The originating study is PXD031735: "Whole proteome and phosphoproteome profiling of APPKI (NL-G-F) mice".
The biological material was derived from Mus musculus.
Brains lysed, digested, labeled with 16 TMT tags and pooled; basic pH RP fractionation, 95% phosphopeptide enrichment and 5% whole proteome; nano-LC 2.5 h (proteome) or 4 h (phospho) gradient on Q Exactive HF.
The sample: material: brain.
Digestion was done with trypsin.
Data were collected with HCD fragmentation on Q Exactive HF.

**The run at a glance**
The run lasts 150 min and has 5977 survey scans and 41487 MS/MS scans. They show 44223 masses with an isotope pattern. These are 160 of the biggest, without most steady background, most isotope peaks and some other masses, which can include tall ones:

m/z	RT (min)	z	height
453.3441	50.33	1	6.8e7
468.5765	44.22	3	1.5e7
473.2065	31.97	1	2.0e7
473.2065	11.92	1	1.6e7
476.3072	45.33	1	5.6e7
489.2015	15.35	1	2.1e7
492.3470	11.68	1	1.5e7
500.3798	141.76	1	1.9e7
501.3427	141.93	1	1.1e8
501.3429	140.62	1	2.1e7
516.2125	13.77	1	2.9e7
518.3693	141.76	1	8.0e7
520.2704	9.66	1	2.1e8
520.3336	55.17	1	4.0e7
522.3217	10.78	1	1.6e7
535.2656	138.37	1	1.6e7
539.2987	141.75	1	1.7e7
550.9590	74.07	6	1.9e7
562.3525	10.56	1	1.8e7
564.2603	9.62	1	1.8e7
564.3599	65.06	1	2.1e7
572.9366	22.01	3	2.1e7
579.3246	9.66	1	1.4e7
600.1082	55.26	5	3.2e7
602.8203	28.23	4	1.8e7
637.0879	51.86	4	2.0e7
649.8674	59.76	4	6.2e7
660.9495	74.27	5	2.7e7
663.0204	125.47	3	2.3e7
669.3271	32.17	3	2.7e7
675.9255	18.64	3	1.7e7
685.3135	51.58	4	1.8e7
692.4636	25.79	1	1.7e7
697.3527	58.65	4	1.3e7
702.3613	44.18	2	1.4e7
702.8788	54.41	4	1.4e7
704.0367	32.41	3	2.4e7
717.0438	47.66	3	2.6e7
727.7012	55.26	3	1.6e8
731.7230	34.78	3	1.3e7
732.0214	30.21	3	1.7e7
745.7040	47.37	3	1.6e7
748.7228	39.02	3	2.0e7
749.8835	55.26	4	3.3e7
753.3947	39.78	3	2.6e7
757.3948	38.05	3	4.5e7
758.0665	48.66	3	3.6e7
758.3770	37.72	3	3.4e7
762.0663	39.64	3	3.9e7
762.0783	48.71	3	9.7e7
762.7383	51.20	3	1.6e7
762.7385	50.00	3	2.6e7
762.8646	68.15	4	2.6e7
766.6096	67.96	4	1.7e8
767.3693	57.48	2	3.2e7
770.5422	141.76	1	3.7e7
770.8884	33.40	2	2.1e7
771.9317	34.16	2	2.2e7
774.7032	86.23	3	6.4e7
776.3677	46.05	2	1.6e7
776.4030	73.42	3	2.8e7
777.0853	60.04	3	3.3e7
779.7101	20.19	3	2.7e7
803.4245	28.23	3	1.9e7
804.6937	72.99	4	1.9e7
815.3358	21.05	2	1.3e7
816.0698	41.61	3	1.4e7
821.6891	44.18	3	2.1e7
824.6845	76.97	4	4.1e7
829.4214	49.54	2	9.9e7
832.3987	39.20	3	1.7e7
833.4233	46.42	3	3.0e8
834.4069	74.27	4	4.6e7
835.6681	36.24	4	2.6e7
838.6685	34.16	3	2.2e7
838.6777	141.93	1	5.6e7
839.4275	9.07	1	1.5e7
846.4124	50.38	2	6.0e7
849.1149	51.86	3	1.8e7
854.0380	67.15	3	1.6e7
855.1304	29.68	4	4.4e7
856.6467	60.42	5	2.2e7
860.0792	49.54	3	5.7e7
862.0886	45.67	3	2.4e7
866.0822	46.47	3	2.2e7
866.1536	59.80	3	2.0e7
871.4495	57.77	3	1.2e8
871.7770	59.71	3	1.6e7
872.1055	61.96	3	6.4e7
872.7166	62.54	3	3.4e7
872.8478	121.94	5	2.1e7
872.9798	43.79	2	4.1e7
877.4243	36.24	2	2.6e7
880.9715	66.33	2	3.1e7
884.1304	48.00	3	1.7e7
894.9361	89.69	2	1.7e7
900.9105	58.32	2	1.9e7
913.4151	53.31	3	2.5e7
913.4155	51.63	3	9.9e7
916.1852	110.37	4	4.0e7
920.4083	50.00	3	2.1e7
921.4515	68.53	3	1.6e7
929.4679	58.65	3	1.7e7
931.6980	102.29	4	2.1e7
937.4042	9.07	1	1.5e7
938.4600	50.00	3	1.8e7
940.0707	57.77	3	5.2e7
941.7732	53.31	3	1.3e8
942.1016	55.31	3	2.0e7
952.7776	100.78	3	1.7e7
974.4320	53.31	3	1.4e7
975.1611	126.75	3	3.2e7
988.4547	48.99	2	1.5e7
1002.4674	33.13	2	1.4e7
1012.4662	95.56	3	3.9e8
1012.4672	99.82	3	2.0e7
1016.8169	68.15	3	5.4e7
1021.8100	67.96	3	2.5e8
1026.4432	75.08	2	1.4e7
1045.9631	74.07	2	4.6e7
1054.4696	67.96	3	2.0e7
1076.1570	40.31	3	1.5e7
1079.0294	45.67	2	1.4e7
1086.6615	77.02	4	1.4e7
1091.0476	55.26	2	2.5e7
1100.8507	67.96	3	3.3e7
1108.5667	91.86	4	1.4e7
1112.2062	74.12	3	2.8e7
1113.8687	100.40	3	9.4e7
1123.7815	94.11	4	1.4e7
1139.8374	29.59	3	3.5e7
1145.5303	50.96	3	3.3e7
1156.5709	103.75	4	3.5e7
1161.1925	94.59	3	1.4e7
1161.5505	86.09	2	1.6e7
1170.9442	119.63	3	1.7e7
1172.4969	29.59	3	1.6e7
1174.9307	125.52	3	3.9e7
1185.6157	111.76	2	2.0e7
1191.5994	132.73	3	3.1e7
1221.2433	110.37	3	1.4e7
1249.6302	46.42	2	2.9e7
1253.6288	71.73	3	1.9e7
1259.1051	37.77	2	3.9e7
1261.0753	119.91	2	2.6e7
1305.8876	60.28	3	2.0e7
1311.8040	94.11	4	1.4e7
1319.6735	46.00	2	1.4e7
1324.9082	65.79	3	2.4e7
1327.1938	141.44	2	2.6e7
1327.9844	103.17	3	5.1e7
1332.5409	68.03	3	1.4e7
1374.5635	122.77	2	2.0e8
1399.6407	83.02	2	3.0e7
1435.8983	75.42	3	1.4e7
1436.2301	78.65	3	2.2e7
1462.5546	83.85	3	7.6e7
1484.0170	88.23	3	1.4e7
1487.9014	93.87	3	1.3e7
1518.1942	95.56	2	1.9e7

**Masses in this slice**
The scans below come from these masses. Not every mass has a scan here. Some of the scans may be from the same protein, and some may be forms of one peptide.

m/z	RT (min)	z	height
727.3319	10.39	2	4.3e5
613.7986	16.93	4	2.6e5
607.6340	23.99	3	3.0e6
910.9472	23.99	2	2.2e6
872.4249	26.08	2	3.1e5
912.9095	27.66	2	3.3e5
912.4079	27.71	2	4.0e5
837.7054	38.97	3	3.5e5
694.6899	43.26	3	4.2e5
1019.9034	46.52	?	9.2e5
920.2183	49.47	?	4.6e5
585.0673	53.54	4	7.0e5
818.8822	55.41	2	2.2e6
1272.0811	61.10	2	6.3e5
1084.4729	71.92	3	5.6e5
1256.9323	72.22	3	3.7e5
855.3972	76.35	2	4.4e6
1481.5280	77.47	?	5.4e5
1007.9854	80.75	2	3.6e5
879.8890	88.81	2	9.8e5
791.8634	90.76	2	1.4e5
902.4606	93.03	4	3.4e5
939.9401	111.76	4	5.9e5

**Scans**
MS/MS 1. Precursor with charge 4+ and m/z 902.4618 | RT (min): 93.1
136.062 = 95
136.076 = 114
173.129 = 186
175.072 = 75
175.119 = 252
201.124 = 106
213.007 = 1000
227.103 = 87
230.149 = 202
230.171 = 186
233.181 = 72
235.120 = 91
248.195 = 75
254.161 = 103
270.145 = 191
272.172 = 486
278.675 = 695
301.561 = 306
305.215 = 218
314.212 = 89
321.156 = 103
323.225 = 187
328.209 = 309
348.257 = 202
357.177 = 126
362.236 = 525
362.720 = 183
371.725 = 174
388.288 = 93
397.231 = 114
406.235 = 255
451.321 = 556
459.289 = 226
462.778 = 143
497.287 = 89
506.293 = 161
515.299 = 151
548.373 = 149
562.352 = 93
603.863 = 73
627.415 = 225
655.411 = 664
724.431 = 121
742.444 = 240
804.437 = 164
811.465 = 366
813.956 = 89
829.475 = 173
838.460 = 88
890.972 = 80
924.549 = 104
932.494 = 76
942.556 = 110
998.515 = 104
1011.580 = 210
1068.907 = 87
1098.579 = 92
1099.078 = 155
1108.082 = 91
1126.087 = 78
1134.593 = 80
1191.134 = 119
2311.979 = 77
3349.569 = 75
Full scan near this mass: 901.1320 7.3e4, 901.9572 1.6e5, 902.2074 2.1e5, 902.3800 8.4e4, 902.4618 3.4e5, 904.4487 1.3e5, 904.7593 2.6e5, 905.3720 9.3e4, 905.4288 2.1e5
Peptide call: [+304.2071]-GPPVSSLSLAS[+79.9663]LNTGDSESVHSGK[+304.2071]RT[+79.9663]PR selected as M+2
How sure: unlikely, 25%
Could also be: [+304.2071]-GPPVSSLS[+79.9663]LASLNTGDSESVHSGK[+304.2071]RT[+79.9663]PR selected as M+2 - unlikely, 20%; [+304.2071]-GPPVSSLSLASLNT[+79.9663]GDSESVHSGK[+304.2071]RT[+79.9663]PR selected as M+2 - unlikely, 10%
Localization is not certain.
Annotated peaks, taking the likeliest candidate: 175.119: y1, 272.172: y2, 362.236: b1, 459.289: b2, 655.411: b4, 742.444: b5, 829.475: b6, 942.556: b7, 254.161: y2-H2O, 813.956: y12-H3PO4++, 724.431: b5-H2O, 811.465: b6-H2O, 924.549: b7-H2O, 1011.580: b8-H2O, 627.415: a4, 305.215: whole tag

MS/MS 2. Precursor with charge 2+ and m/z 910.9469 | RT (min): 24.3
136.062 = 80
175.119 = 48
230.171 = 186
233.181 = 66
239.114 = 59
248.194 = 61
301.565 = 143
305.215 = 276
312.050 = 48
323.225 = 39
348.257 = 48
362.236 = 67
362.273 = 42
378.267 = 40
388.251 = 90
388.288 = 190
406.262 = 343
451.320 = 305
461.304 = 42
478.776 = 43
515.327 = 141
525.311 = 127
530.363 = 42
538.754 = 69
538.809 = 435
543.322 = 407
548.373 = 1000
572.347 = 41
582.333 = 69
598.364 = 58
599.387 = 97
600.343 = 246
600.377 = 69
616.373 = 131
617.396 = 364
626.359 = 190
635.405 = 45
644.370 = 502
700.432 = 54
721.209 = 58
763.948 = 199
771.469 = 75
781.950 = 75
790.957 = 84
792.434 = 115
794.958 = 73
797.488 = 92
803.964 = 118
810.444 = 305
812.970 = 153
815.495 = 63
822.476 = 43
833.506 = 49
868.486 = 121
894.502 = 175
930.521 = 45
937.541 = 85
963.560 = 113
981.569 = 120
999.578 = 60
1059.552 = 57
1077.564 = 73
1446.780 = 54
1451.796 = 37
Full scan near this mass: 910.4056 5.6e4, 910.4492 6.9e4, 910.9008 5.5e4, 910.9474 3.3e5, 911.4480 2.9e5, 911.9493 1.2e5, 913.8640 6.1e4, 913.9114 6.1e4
Peptide call: [+304.2071]-THTPS[+79.9663]PTS[+79.9663]PK[+304.2071]
How sure: possible, 45%
Could also be: [+304.2071]-THTPS[+79.9663]PT[+79.9663]SPK[+304.2071] - unlikely, 25%; [+304.2071]-THT[+79.9663]PSPTS[+79.9663]PK[+304.2071] - unlikely, 10%; [+304.2071]-THT[+79.9663]PSPT[+79.9663]SPK[+304.2071] - unlikely, 5%
Localization is not certain.
Annotated peaks, taking the likeliest candidate: 451.320: y1, 548.373: y2, 406.262: b1, 543.322: b2, 644.370: b3, 530.363: y2-H2O, 617.396: y3-H3PO4, 815.495: y5-H3PO4, 525.311: b2-H2O, 626.359: b3-H2O, 810.444: b5-H3PO4, 378.267: a1, 515.327: a2, 616.373: a3, 239.114: internal-HT, 305.215: whole tag

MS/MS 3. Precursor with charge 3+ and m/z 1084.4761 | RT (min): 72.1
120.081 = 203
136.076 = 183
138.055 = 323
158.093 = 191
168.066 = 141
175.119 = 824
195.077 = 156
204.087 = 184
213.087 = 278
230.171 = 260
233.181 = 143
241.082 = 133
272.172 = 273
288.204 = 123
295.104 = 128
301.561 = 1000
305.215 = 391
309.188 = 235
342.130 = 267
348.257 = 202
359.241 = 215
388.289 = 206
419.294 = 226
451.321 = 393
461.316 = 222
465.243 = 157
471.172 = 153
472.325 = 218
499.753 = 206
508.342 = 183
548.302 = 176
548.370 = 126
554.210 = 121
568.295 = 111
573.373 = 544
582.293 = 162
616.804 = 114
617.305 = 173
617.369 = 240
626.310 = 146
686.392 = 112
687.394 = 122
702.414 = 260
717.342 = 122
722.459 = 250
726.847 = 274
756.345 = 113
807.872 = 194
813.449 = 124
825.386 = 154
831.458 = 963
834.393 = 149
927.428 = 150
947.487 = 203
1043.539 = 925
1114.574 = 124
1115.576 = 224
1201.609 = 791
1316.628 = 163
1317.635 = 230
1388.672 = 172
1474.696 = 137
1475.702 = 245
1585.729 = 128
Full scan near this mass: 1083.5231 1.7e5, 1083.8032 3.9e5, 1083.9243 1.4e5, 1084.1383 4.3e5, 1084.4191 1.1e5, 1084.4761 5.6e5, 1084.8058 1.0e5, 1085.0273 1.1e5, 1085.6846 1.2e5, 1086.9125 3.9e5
Peptide call: [+304.2071]-RSS[+79.9663]SNES[+79.9663]FSSNQSADSAPDEETLALR selected as M+2
How sure: unlikely, 20%
Could also be: [+304.2071]-RSS[+79.9663]SNESFS[+79.9663]SNQSADSAPDEETLALR selected as M+2 - unlikely, 20%; [+304.2071]-RS[+79.9663]SSNES[+79.9663]FSSNQSADSAPDEETLALR selected as M+2 - unlikely, 15%; [+304.2071]-RSS[+79.9663]SNESFSS[+79.9663]NQSADSAPDEETLALR selected as M+2 - unlikely, 10%
Localization is not certain.
Annotated peaks, taking the likeliest candidate: 175.119: y1, 288.204: y2, 359.241: y3, 472.325: y4, 573.373: y5, 702.414: y6, 831.458: y7, 1043.539: y9, 1114.574: y10, 1201.609: y11, 1316.628: y12, 1474.696: y14, 461.316: b1, 158.093: y1-NH3, 813.449: y7-H2O, 1585.729: y15-NH3, 617.369: b3-H3PO4, 309.188: b3-H3PO4++, 947.487: b6-H3PO4, 213.087: internal-PD, 342.130: internal-PDE, 471.172: internal-PDEE, 120.081: F immonium, 305.215: whole tag, 1115.576: y10 isotope, 1317.635: y12 isotope, 1475.702: y14 isotope

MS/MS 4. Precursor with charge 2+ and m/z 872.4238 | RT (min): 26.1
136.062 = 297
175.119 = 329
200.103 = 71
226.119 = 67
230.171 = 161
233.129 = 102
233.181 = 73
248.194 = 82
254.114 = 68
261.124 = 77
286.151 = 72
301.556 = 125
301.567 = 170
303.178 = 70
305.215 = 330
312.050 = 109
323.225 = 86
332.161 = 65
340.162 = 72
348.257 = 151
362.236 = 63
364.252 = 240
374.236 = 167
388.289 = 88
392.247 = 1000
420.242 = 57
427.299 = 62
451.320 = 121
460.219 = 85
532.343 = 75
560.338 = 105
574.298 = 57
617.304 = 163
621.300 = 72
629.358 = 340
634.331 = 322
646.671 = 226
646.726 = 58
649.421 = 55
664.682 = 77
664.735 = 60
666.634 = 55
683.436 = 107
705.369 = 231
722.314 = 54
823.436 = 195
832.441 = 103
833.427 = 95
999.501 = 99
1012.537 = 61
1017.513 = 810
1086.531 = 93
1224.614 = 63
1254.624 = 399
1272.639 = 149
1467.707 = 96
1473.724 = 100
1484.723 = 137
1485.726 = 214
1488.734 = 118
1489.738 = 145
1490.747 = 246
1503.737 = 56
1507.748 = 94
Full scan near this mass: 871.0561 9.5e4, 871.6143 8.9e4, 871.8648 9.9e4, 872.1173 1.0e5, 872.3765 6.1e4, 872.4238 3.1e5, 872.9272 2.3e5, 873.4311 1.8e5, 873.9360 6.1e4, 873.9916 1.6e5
Peptide call: [+304.2071]-SPAS[+79.9663]PSQAPYAQR
How sure: confident, 99%
Could also be: none close
Annotated peaks: 175.119: y1, 303.178: y2, 634.331: y5, 705.369: y6, 833.427: y7, 1017.513: y9, 392.247: b1, 560.338: b3, 286.151: y2-NH3, 617.304: y5-NH3, 999.501: y9-H2O, 1086.531: y10-H3PO4, 1254.624: y12-H3PO4, 629.358: b4-H3PO4, 1012.537: b8-H3PO4, 364.252: a1, 532.343: a3, 823.436: prec-H3PO4++, 200.103: internal-QA, 233.129: internal-PY-CO, 261.124: internal-PY, 332.161: internal-APY, 460.219: internal-QAPY, 305.215: whole tag

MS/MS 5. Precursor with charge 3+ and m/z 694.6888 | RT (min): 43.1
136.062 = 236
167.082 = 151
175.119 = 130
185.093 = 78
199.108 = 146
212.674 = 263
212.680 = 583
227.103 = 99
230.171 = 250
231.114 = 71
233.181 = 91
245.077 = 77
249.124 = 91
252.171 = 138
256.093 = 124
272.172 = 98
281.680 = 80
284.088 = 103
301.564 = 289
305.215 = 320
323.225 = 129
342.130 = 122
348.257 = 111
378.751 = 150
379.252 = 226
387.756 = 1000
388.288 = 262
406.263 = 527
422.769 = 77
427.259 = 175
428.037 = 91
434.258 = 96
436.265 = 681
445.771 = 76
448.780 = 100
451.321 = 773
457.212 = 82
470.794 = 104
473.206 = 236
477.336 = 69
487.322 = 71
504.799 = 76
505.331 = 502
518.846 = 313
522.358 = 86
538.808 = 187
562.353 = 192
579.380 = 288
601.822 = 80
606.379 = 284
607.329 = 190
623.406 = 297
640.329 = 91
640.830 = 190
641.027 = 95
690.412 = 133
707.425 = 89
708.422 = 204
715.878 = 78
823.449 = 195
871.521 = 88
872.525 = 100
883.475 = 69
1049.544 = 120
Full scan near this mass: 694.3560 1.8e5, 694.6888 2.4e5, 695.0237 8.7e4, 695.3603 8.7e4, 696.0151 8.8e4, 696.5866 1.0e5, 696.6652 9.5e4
Peptide call: [+304.2071]-TVTM[+15.9949]IS[+79.9663]PEDEQK[+304.2071]
How sure: probable, 90%
Could also be: none close
Annotated peaks: 451.321: y1, 579.380: y2, 708.422: y3, 823.449: y4, 1049.544: y6, 406.263: b1, 505.331: b2, 606.379: b3, 562.353: y2-NH3, 281.680: y2-NH3++, 690.412: y3-H2O, 487.322: b2-H2O, 477.336: a2, 342.130: internal-PED, 305.215: whole tag

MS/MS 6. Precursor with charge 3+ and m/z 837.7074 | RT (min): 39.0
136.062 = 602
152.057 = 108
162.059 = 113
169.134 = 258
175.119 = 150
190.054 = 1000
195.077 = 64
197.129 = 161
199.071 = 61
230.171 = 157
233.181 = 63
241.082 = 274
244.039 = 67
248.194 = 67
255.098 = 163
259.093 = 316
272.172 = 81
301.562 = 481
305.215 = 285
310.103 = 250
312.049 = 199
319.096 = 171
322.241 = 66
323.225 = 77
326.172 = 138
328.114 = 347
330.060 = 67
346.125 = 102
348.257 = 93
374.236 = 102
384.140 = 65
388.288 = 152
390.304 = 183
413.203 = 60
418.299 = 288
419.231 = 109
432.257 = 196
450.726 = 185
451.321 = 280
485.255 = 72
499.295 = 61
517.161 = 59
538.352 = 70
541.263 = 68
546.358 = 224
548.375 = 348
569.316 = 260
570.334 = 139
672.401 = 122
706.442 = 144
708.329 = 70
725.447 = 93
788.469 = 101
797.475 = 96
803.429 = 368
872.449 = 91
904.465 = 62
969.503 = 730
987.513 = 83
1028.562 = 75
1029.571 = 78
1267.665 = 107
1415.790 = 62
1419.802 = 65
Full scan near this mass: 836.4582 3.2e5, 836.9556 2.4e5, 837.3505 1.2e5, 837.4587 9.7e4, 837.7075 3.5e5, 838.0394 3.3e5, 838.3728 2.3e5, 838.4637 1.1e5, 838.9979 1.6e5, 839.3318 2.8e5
Peptide call: [+42.0106]-M[+15.9949]EESAPVESQGQLPS[+79.9663]PHHGSLR
How sure: probable, 90%
Could also be: none close
Annotated peaks: 175.119: y1, 432.257: y4, 569.316: y5, 803.429: y7, 190.054: b1, 319.096: b2, 872.449: y8-H3PO4, 969.503: y9-H3PO4, 485.255: y9-H3PO4++, 1267.665: y12-H3PO4, 904.465: y17-H3PO4++, 255.098: b2-CH4SO, 384.140: b3-CH4SO, 517.161: b4-H2O, 162.059: a1, 326.172: internal-PVE, 328.114: internal-EES-H2O, 346.125: internal-EES, 413.203: internal-PVES, 541.263: internal-PVESQ

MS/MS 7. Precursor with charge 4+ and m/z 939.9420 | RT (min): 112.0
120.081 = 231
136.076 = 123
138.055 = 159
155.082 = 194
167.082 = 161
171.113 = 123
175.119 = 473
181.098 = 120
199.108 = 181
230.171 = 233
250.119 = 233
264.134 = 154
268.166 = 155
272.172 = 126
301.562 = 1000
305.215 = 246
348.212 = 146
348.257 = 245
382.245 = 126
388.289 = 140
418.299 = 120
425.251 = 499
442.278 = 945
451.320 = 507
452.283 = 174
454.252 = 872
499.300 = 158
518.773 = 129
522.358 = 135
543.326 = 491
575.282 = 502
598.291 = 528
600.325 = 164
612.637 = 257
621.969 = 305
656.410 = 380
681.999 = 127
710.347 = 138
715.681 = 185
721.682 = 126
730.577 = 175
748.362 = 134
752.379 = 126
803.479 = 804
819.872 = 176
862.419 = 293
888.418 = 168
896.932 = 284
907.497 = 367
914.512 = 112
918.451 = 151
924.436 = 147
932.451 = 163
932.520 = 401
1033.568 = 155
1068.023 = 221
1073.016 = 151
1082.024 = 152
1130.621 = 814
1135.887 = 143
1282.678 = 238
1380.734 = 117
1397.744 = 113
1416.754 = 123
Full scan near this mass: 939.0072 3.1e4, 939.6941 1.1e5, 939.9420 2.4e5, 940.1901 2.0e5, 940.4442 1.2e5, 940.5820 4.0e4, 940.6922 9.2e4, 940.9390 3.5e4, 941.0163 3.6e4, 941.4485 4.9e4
Peptide call: [+304.2071]-FSRPDESSQNRDS[+79.9663]APTTPTS[+79.9663]PTEFLTPGLR selected as M+1
How sure: likely, 70%
Could also be: [+304.2071]-FSRPDES[+79.9663]SQNRDSAPTTPTS[+79.9663]PTEFLTPGLR selected as M+1 - unlikely, 15%; [+304.2071]-FSRPDESS[+79.9663]QNRDSAPTTPTS[+79.9663]PTEFLTPGLR selected as M+1 - unlikely, 10%
Localization is not certain.
Annotated peaks, taking the likeliest candidate: 175.119: y1, 442.278: y4, 543.326: y5, 656.410: y6, 803.479: y7, 932.520: y8, 1033.568: y9, 1130.621: y10, 748.362: y13++, 452.283: b1, 348.212: b3++, 907.497: b5, 454.252: b5++, 518.773: b6++, 862.419: b12++, 575.282: b12+++, 425.251: y4-NH3, 914.512: y8-H2O, 600.325: y11-H3PO4++, 1397.744: y13-H3PO4, 896.932: b13-H3PO4++, 932.451: b14-H3PO4++, 1082.024: b17-H3PO4++, 155.082: internal-PG, 171.113: internal-GL, 181.098: internal-PT-H2O, 199.108: internal-PT, 268.166: internal-PGL, 120.081: F immonium, 305.215: whole tag

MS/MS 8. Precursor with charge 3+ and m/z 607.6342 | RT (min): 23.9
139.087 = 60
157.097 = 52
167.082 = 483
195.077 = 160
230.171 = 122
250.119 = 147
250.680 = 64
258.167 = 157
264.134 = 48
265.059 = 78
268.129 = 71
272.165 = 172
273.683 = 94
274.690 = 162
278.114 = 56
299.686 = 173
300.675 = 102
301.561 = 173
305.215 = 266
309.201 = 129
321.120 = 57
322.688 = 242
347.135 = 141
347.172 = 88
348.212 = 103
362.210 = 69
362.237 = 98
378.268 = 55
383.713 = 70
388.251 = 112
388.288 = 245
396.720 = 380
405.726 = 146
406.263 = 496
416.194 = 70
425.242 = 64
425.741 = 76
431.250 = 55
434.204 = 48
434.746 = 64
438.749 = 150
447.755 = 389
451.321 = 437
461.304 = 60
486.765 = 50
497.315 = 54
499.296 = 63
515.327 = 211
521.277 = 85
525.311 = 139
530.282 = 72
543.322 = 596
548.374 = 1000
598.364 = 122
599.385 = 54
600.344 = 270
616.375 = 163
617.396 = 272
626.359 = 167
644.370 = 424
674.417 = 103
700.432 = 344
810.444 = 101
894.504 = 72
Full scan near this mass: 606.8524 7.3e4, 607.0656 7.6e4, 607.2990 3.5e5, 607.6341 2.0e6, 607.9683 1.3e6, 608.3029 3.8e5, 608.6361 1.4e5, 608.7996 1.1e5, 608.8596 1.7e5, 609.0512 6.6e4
Peptide call: [+304.2071]-THTPS[+79.9663]PTS[+79.9663]PK[+304.2071]
How sure: confident, 98%
Could also be: none close
Annotated peaks: 451.321: y1, 548.374: y2, 274.690: y2++, 406.263: b1, 543.322: b2, 272.165: b2++, 644.370: b3, 322.688: b3++, 617.396: y3-H3PO4, 309.201: y3-H3PO4++, 525.311: b2-H2O, 626.359: b3-H2O, 362.210: b4-H2O++, 810.444: b5-H3PO4, 405.726: b5-H3PO4++, 378.268: a1, 515.327: a2, 616.375: a3, 265.059: internal-PS[+79.9663], 305.215: whole tag

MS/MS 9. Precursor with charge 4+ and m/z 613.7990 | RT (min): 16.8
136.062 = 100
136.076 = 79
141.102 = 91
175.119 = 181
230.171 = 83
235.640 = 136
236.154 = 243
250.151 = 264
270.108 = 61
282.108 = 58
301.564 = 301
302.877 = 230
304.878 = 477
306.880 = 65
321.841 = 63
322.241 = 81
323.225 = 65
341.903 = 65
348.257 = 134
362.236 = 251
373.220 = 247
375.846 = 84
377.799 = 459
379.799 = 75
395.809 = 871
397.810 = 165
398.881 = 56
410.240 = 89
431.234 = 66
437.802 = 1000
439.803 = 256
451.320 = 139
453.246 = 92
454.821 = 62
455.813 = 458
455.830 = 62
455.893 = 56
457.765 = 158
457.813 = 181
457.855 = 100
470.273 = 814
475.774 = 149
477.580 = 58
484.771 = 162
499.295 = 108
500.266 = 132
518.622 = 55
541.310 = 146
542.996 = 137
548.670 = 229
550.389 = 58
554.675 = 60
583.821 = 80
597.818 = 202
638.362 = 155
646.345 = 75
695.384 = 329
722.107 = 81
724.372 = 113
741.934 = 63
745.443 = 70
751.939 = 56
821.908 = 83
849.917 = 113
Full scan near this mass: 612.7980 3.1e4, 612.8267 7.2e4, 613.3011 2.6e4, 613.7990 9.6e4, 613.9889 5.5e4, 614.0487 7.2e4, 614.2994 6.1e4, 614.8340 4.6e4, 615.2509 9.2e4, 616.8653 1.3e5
Peptide call: [+304.2071]-GHAGGQRPEPSS[+79.9663]PDGPAPPTR
How sure: likely, 75%
Could also be: [+304.2071]-GHAGGQRPEPS[+79.9663]SPDGPAPPTR - unlikely, 20%
Localization is not certain.
Annotated peaks, taking the likeliest candidate: 175.119: y1, 373.220: y3, 470.273: y4, 235.640: y4++, 541.310: y5, 638.362: y6, 695.384: y7, 362.236: b1, 499.295: b2, 250.151: b2++, 484.771: b7++, 597.818: b9++, 398.881: b9+++, 646.345: b10++, 431.234: b10+++, 453.246: y4-NH3, 724.372: b12-H3PO4++, 270.108: internal-PDG

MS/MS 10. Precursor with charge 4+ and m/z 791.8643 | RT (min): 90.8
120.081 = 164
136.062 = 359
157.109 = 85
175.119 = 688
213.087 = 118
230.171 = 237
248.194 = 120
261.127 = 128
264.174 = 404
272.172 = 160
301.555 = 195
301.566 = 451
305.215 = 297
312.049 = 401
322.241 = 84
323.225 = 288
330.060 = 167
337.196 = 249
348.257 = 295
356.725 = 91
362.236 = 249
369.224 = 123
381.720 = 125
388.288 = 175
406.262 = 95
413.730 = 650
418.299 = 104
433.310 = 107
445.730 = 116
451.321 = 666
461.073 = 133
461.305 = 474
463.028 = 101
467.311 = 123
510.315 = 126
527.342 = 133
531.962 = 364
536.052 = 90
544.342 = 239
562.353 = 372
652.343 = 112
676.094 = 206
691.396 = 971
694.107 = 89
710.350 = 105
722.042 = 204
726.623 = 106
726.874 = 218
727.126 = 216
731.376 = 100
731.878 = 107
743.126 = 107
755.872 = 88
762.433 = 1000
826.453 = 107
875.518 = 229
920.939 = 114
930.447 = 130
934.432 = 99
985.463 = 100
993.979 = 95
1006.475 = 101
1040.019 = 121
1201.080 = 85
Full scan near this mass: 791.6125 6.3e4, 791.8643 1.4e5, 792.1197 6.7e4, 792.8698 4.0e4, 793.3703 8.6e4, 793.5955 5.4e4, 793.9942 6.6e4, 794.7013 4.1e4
Peptide call: [+304.2071]-GVTEAIQNFS[+79.9663]FRS[+79.9663]QEDM[+15.9949]SEPVRR selected as M+1
How sure: likely, 65%
Could also be: [+304.2071]-GVTEAIQNFSFRS[+79.9663]QEDM[+15.9949]S[+79.9663]EPVRR selected as M+1 - unlikely, 10%; [+304.2071]-GVTEAIQNFS[+79.9663]FRSQEDM[+15.9949]S[+79.9663]EPVRR selected as M+1 - unlikely, 10%
Localization is not certain.
Annotated peaks, taking the likeliest candidate: 175.119: y1, 527.342: y4, 264.174: y4++, 445.730: y7++, 362.236: b1, 461.305: b2, 562.353: b3, 691.396: b4, 762.433: b5, 875.518: b6, 157.109: y1-H2O, 510.315: y4-NH3, 826.453: y7-CH4SO, 413.730: y7-CH4SO++, 544.342: b3-H2O, 433.310: a2, 120.081: F immonium, 305.215: whole tag

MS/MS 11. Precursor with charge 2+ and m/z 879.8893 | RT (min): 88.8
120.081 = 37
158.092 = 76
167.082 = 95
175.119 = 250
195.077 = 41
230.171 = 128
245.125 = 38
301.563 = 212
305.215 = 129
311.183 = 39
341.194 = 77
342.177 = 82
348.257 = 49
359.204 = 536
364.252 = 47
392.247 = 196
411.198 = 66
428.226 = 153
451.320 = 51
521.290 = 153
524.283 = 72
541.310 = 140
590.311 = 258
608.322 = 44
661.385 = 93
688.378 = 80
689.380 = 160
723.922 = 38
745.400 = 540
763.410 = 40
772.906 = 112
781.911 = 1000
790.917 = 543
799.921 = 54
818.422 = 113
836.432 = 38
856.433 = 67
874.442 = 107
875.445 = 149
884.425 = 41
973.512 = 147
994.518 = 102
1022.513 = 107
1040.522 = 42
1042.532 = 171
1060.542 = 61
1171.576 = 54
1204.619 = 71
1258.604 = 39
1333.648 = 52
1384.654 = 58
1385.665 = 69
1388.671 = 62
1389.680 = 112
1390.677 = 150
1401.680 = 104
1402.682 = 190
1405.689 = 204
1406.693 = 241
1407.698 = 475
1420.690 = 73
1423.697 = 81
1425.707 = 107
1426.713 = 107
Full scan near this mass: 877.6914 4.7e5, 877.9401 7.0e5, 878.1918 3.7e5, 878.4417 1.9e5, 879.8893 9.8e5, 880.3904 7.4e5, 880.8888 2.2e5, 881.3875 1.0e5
Peptide call: [+304.2071]-SES[+79.9663]VEGFLS[+79.9663]PSR
How sure: confident, 98%
Could also be: none close
Annotated peaks: 175.119: y1, 359.204: y3, 392.247: b1, 521.290: b2, 158.092: y1-NH3, 245.125: y2-NH3, 341.194: y3-H2O, 342.177: y3-NH3, 428.226: y4-H3PO4, 541.310: y5-H3PO4, 688.378: y6-H3PO4, 745.400: y7-H3PO4, 874.442: y8-H3PO4, 973.512: y9-H3PO4, 590.311: b3-H3PO4, 689.380: b4-H3PO4, 818.422: b5-H3PO4, 875.445: b6-H3PO4, 1022.513: b7-H3PO4, 364.252: a1, 120.081: F immonium, 305.215: whole tag

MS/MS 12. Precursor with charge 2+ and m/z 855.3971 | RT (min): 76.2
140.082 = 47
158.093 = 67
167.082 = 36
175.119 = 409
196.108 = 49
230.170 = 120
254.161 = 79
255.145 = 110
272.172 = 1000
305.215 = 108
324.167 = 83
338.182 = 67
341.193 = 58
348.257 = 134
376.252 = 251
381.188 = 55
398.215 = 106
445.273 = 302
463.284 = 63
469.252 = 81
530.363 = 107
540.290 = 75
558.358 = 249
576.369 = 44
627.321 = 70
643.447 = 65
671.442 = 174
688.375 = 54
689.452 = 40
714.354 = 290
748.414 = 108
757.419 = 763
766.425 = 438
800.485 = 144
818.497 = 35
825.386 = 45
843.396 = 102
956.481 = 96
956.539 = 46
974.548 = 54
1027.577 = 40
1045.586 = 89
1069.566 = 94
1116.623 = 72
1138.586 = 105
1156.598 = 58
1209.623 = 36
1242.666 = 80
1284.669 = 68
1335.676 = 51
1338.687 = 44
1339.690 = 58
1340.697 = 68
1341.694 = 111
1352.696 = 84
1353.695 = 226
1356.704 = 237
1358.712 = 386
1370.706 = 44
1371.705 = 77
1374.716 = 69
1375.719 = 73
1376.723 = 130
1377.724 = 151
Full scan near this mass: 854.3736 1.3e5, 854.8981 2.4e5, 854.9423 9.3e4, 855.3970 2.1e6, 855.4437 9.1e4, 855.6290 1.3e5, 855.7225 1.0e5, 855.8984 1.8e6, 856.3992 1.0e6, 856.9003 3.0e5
Peptide call: [+304.2071]-AS[+79.9663]LLESSAAGS[+79.9663]PR
How sure: confident, 99%
Could also be: none close
Annotated peaks: 175.119: y1, 272.172: y2, 376.252: b1, 158.093: y1-NH3, 254.161: y2-H2O, 255.145: y2-NH3, 341.193: y3-H3PO4, 398.215: y4-H3PO4, 469.252: y5-H3PO4, 540.290: y6-H3PO4, 627.321: y7-H3PO4, 714.354: y8-H3PO4, 843.396: y9-H3PO4, 956.481: y10-H3PO4, 1069.566: y11-H3PO4, 445.273: b2-H3PO4, 558.358: b3-H3PO4, 671.442: b4-H3PO4, 800.485: b5-H3PO4, 974.548: b7-H3PO4, 1045.586: b8-H3PO4, 1116.623: b9-H3PO4, 348.257: a1, 305.215: whole tag

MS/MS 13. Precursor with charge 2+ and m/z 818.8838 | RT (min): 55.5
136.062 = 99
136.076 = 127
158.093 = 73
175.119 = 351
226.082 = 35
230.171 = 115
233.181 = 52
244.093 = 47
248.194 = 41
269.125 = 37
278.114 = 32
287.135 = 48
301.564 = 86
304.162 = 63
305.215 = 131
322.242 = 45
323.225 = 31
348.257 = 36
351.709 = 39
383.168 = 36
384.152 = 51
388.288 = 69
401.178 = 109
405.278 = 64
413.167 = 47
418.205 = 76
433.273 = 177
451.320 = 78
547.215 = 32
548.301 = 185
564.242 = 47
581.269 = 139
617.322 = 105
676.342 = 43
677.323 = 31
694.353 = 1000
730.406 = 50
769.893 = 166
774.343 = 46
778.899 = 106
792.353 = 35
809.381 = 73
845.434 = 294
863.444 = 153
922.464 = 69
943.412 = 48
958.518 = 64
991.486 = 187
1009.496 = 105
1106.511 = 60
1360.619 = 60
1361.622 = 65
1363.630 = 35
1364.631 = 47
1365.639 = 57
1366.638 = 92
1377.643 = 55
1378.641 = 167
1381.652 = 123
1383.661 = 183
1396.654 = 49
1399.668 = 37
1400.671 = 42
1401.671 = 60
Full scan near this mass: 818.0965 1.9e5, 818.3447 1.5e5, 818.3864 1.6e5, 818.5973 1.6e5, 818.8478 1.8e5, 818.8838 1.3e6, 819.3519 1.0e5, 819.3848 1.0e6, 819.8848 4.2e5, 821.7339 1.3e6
Peptide call: [+304.2071]-QDS[+79.9663]LDIYNER
How sure: confident, 99%
Could also be: none close
Annotated peaks: 175.119: y1, 304.162: y2, 418.205: y3, 581.269: y4, 694.353: y5, 809.381: y6, 922.464: y7, 433.273: b1, 548.301: b2, 943.412: b5, 158.093: y1-NH3, 287.135: y2-NH3, 401.178: y3-NH3, 564.242: y4-NH3, 676.342: y5-H2O, 677.323: y5-NH3, 792.353: y6-NH3, 991.486: y8-H3PO4, 1106.511: y9-H3PO4, 617.322: b3-H3PO4, 730.406: b4-H3PO4, 845.434: b5-H3PO4, 958.518: b6-H3PO4, 405.278: a1, 769.893: prec-H3PO4++, 226.082: internal-NE-H2O, 244.093: internal-NE, 278.114: internal-YN, 136.076: Y immonium, 305.215: whole tag

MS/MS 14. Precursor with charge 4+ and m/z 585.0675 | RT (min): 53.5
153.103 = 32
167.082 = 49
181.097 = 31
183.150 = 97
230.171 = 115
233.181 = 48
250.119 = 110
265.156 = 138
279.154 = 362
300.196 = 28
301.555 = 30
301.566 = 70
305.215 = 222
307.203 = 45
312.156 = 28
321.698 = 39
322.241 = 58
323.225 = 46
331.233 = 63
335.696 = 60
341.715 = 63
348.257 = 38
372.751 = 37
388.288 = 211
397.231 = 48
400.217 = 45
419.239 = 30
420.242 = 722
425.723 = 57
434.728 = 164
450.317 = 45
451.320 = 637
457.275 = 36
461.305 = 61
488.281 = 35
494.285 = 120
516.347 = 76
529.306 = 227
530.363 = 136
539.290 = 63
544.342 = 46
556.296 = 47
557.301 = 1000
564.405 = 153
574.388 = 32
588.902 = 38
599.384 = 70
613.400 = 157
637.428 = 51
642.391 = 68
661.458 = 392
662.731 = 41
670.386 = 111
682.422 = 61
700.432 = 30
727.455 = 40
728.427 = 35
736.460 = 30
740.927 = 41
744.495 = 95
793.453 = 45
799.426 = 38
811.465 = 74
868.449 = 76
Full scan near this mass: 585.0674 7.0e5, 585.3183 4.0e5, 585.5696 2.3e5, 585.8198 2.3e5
Peptide call: [+304.2071]-DHIES[+79.9663]PK[+304.2071]T[+79.9663]PIK[+304.2071]
How sure: confident, 99%
Could also be: none close
Annotated peaks: 451.320: y1, 564.405: y2, 661.458: y3, 331.233: y3++, 420.242: b1, 557.301: b2, 279.154: b2++, 670.386: b3, 335.696: b3++, 799.426: b4, 400.217: b4++, 744.495: y4-H3PO4, 372.751: y4-H3PO4++, 588.902: y5-H3PO4++, 637.428: y6-H3PO4++, 539.290: b2-H2O, 868.449: b5-H3PO4, 434.728: b5-H3PO4++, 529.306: a2, 642.391: a3, 530.363: internal-PK[+304.2071], 305.215: whole tag

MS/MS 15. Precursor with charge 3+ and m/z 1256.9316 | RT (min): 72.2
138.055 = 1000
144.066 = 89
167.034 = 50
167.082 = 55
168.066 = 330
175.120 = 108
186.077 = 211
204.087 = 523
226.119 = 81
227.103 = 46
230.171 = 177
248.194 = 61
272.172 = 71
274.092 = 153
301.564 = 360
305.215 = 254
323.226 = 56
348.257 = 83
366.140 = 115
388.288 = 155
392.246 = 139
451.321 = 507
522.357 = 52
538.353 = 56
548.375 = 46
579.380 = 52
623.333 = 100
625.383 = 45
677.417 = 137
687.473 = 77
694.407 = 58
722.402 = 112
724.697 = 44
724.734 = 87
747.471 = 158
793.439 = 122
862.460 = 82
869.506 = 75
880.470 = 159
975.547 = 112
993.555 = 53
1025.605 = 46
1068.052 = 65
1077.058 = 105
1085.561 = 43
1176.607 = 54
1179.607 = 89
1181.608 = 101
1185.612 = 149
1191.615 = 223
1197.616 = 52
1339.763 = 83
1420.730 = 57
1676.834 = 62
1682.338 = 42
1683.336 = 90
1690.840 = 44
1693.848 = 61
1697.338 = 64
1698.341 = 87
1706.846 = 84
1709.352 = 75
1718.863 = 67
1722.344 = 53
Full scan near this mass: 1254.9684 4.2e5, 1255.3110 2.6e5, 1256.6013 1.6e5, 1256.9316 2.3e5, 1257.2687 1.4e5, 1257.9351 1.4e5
Peptide call: [+304.2071]-SSGSVASLPQS[+79.9663]DRS[+79.9663]SSSSQESLNRPFSSK[+304.2071] selected as M+1
How sure: unlikely, 10%
Could also be: [+304.2071]-SSGSVASLPQS[+79.9663]DRSSS[+79.9663]SSQESLNRPFSSK[+304.2071] selected as M+1 - unlikely, 5%; [+304.2071]-SSGSVASLPQS[+79.9663]DRSS[+79.9663]SSSQESLNRPFSSK[+304.2071] selected as M+1 - unlikely, 5%; [+304.2071]-SSGSVASLPQS[+79.9663]DRSSSS[+79.9663]SQESLNRPFSSK[+304.2071] selected as M+1 - unlikely, 5%
Localization is not certain.
Annotated peaks, taking the likeliest candidate: 451.321: y1, 538.353: y2, 625.383: y3, 869.506: y5, 1025.605: y6, 1339.763: y9, 392.246: b1, 623.333: b4, 722.402: b5, 793.439: b6, 880.470: b7, 993.555: b8, 1085.561: y17-H3PO4++, 862.460: b7-H2O, 975.547: b8-H2O, 694.407: a5, 305.215: whole tag

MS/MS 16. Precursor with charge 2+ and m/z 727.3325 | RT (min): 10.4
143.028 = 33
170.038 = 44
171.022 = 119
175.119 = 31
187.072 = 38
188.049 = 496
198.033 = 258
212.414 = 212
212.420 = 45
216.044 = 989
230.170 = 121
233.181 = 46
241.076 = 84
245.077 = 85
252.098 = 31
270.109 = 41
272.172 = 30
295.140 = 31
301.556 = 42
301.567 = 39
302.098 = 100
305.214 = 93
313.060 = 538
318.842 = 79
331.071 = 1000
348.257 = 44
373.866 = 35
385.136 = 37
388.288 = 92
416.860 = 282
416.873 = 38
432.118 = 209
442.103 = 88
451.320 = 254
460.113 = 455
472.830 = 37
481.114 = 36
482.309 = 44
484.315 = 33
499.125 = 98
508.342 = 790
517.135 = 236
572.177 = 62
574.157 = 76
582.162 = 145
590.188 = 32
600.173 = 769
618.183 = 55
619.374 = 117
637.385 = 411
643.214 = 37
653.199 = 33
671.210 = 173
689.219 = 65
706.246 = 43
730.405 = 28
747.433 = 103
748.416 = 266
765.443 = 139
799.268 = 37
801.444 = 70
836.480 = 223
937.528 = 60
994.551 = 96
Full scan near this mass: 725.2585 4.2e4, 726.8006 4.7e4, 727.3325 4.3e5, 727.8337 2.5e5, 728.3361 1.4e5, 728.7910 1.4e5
Peptide call: [+42.0106]-SY[+79.9663]C[+57.0215]RQEGK[+304.2071]
How sure: possible, 60%
Could also be: [+42.0106]-S[+79.9663]YC[+57.0215]RQEGK[+304.2071] - unlikely, 30%
Localization is not certain.
Annotated peaks, taking the likeliest candidate: 451.320: y1, 508.342: y2, 637.385: y3, 765.443: y4, 619.374: y3-H2O, 747.433: y4-H2O, 748.416: y4-NH3, 216.044: Y(ph) immonium, 305.214: whole tag

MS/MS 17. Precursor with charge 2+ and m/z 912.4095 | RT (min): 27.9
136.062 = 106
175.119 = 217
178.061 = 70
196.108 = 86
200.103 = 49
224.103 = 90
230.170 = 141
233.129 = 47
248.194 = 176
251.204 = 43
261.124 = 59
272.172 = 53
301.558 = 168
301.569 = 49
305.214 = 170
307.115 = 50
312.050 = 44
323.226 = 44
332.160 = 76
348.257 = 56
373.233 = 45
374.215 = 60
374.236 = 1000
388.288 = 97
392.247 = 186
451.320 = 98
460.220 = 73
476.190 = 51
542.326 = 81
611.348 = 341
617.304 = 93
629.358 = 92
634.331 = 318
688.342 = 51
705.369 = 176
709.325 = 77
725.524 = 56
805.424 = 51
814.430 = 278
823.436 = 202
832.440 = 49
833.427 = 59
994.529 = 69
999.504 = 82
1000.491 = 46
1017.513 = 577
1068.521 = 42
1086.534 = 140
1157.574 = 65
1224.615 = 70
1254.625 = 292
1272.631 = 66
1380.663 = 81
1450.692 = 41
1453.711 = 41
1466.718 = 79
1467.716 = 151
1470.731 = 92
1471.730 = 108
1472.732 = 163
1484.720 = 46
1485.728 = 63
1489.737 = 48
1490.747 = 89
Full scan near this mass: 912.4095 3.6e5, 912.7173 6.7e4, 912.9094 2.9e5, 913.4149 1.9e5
Compared with scan 4, the neutral mass is about 79.97 Da heavier. Shared peaks include scan 4's y1, y5, y6, y7 and y9.
Peptide call: [+304.2071]-S[+79.9663]PAS[+79.9663]PSQAPYAQR
How sure: confident, 98%
Could also be: none close
Annotated peaks: 175.119: y1, 374.215: y3, 634.331: y5, 705.369: y6, 833.427: y7, 1017.513: y9, 617.304: y5-NH3, 688.342: y6-NH3, 999.504: y9-H2O, 1000.491: y9-NH3, 1086.534: y10-H3PO4, 1157.574: y11-H3PO4, 1254.625: y12-H3PO4, 542.326: b3-H3PO4, 709.325: b4-H3PO4, 332.160: internal-APY, 460.220: internal-QAPY, 305.214: whole tag

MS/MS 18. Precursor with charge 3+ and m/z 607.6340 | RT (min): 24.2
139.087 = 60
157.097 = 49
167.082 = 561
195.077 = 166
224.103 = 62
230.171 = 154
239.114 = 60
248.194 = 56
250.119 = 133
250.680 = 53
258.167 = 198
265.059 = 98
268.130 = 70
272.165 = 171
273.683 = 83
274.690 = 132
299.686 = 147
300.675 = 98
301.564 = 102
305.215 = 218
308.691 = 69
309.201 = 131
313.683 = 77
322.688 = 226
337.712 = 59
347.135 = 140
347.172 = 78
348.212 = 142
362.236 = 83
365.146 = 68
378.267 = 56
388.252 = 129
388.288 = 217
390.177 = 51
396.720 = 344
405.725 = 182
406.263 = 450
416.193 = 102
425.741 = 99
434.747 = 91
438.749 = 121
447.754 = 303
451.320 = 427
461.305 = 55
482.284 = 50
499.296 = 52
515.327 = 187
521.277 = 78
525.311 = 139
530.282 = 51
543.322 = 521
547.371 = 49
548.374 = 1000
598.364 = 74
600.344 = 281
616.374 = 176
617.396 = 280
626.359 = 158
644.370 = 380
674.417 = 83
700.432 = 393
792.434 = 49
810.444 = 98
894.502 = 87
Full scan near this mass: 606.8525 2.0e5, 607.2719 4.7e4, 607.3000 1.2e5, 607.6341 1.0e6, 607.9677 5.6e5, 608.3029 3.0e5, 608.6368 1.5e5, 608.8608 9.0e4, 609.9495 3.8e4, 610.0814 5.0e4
The same precursor as scan 8 and at about the same time. The peaks in common include that scan's b1, b2, b2++, b3, b3++, y1, y2 and y2++.
Peptide call: [+304.2071]-THTPS[+79.9663]PTS[+79.9663]PK[+304.2071]
How sure: confident, 98%
Could also be: none close
Annotated peaks: 451.320: y1, 548.374: y2, 274.690: y2++, 406.263: b1, 543.322: b2, 272.165: b2++, 644.370: b3, 322.688: b3++, 617.396: y3-H3PO4, 309.201: y3-H3PO4++, 525.311: b2-H2O, 626.359: b3-H2O, 313.683: b3-H2O++, 810.444: b5-H3PO4, 405.725: b5-H3PO4++, 378.267: a1, 515.327: a2, 616.374: a3, 239.114: internal-HT, 265.059: internal-PS[+79.9663], 305.215: whole tag

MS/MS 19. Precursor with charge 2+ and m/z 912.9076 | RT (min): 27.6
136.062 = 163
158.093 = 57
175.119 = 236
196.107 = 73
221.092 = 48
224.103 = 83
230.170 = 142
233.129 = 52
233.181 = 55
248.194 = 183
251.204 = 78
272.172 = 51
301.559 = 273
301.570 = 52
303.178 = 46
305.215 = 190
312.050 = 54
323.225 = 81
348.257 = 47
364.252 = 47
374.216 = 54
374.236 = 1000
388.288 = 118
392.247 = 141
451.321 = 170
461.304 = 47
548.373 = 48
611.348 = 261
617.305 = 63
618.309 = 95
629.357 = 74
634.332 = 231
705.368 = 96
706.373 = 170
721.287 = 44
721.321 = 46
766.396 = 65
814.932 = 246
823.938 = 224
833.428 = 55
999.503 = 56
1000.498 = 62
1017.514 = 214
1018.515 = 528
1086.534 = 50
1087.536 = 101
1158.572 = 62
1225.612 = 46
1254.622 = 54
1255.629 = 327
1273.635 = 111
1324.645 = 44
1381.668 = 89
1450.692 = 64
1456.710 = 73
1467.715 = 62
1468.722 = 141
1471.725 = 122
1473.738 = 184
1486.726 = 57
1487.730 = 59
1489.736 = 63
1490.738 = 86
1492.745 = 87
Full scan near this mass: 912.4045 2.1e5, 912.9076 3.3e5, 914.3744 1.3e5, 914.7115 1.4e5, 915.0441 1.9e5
Peptide call: [+304.2071]-S[+79.9663]PAS[+79.9663]PSQAPYAQR selected as M+1
How sure: probable, 85%
Could also be: [+304.2071]-S[+79.9663]PASPS[+79.9663]QAPYAQR selected as M+1 - unlikely, 10%
Localization is not certain.
Annotated peaks, taking the likeliest candidate: 175.119: y1, 303.178: y2, 374.216: y3, 634.332: y5, 705.368: y6, 833.428: y7, 1017.514: y9, 158.093: y1-NH3, 617.305: y5-NH3, 999.503: y9-H2O, 1086.534: y10-H3PO4, 1254.622: y12-H3PO4, 305.215: whole tag, 618.309: y5-NH3 isotope, 706.373: y6 isotope, 1000.498: y9-H2O isotope, 1018.515: y9 isotope, 1087.536: y10-H3PO4 isotope, 1255.629: y12-H3PO4 isotope

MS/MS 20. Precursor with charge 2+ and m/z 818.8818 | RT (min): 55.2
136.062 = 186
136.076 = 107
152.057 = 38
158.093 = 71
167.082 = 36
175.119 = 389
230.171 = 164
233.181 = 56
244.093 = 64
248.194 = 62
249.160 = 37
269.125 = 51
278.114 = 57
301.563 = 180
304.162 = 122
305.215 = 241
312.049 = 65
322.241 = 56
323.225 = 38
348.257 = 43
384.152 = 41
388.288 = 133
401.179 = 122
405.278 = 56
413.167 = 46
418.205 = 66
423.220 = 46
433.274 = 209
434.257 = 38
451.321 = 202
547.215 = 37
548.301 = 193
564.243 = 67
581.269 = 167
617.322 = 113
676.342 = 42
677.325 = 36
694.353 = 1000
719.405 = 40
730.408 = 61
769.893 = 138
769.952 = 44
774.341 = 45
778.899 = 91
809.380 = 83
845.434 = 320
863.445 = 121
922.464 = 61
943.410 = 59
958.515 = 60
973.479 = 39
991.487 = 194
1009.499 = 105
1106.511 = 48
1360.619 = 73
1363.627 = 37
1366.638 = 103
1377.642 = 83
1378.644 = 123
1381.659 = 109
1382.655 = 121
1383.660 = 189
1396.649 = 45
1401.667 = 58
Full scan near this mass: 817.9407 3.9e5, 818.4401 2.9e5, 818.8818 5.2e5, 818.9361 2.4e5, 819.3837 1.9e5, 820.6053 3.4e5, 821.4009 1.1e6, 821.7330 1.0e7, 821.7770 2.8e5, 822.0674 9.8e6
The same precursor as scan 13 and at about the same time. Shared peaks include that scan's b5, y1, y2, y3, y4, y5, y6 and y7.
Peptide call: [+304.2071]-QDS[+79.9663]LDIYNER
How sure: confident, 99%
Could also be: none close
Annotated peaks: 175.119: y1, 304.162: y2, 418.205: y3, 581.269: y4, 694.353: y5, 809.380: y6, 922.464: y7, 433.274: b1, 548.301: b2, 943.410: b5, 158.093: y1-NH3, 401.179: y3-NH3, 564.243: y4-NH3, 676.342: y5-H2O, 677.325: y5-NH3, 991.487: y8-H3PO4, 1106.511: y9-H3PO4, 617.322: b3-H3PO4, 730.408: b4-H3PO4, 845.434: b5-H3PO4, 958.515: b6-H3PO4, 405.278: a1, 769.893: prec-H3PO4++, 244.093: internal-NE, 278.114: internal-YN, 136.076: Y immonium, 305.215: whole tag

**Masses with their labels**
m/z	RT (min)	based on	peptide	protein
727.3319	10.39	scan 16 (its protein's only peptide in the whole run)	[+42.0106]-SY[+79.9663]C[+57.0215]RQEGK[+304.2071] (site uncertain)	Chchd4 (rests on one peptide)
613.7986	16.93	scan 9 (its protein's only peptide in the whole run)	[+304.2071]-GHAGGQRPEPSS[+79.9663]PDGPAPPTR (site uncertain)	Rem2 (rests on one peptide)
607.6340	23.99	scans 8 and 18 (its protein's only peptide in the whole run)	[+304.2071]-THTPS[+79.9663]PTS[+79.9663]PK[+304.2071]	Cap2 (rests on one peptide)
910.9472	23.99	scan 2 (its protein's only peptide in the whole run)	[+304.2071]-THTPS[+79.9663]PTS[+79.9663]PK[+304.2071] (site uncertain)	Cap2 (rests on one peptide)
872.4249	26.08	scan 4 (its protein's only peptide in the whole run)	[+304.2071]-SPAS[+79.9663]PSQAPYAQR	Cpeb3 (rests on one peptide)
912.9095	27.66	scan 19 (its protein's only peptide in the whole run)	[+304.2071]-S[+79.9663]PAS[+79.9663]PSQAPYAQR selected as M+1 (site uncertain)	Cpeb3 (rests on one peptide)
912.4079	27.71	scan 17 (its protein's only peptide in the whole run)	[+304.2071]-S[+79.9663]PAS[+79.9663]PSQAPYAQR	Cpeb3 (rests on one peptide)
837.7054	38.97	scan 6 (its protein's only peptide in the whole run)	[+42.0106]-M[+15.9949]EESAPVESQGQLPS[+79.9663]PHHGSLR	Tmem169 (rests on one peptide)
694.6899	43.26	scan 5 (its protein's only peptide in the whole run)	[+304.2071]-TVTM[+15.9949]IS[+79.9663]PEDEQK[+304.2071]	Kiaa0513 (rests on one peptide)
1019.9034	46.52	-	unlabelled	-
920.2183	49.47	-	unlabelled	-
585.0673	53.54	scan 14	[+304.2071]-DHIES[+79.9663]PK[+304.2071]T[+79.9663]PIK[+304.2071]	Camsap2
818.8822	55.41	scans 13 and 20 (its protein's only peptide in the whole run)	[+304.2071]-QDS[+79.9663]LDIYNER	Strip2 (rests on one peptide)
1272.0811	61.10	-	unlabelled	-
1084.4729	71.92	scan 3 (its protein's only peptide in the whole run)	[+304.2071]-RSS[+79.9663]SNES[+79.9663]FSSNQSADSAPDEETLALR selected as M+2 (only a guess)	Kiaa0513, if the peptide is right (rests on one peptide)
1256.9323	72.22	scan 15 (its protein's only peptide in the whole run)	[+304.2071]-SSGSVASLPQS[+79.9663]DRS[+79.9663]SSSSQESLNRPFSSK[+304.2071] selected as M+1 (only a guess)	Clasp2, if the peptide is right (rests on one peptide)
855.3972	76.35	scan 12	[+304.2071]-AS[+79.9663]LLESSAAGS[+79.9663]PR	Akap5
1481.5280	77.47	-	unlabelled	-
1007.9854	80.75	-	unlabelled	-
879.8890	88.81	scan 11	[+304.2071]-SES[+79.9663]VEGFLS[+79.9663]PSR	Camsap2
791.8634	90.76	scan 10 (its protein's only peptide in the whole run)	[+304.2071]-GVTEAIQNFS[+79.9663]FRS[+79.9663]QEDM[+15.9949]SEPVRR selected as M+1 (site uncertain)	Clasp2 (rests on one peptide)
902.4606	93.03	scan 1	[+304.2071]-GPPVSSLSLAS[+79.9663]LNTGDSESVHSGK[+304.2071]RT[+79.9663]PR selected as M+2 (only a guess)	Camsap2, if the peptide is right
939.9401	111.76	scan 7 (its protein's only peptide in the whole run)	[+304.2071]-FSRPDESSQNRDS[+79.9663]APTTPTS[+79.9663]PTEFLTPGLR selected as M+1 (site uncertain)	Sacs (rests on one peptide)

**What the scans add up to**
- Scans 11 and 14: 2 peptides of Calmodulin-regulated spectrin-associated protein 2 (Camsap2, Q8C1B1). These scans cover residues 1244-1254 and 1283-1294 of its 1461 residues. Scan 1 may belong here too.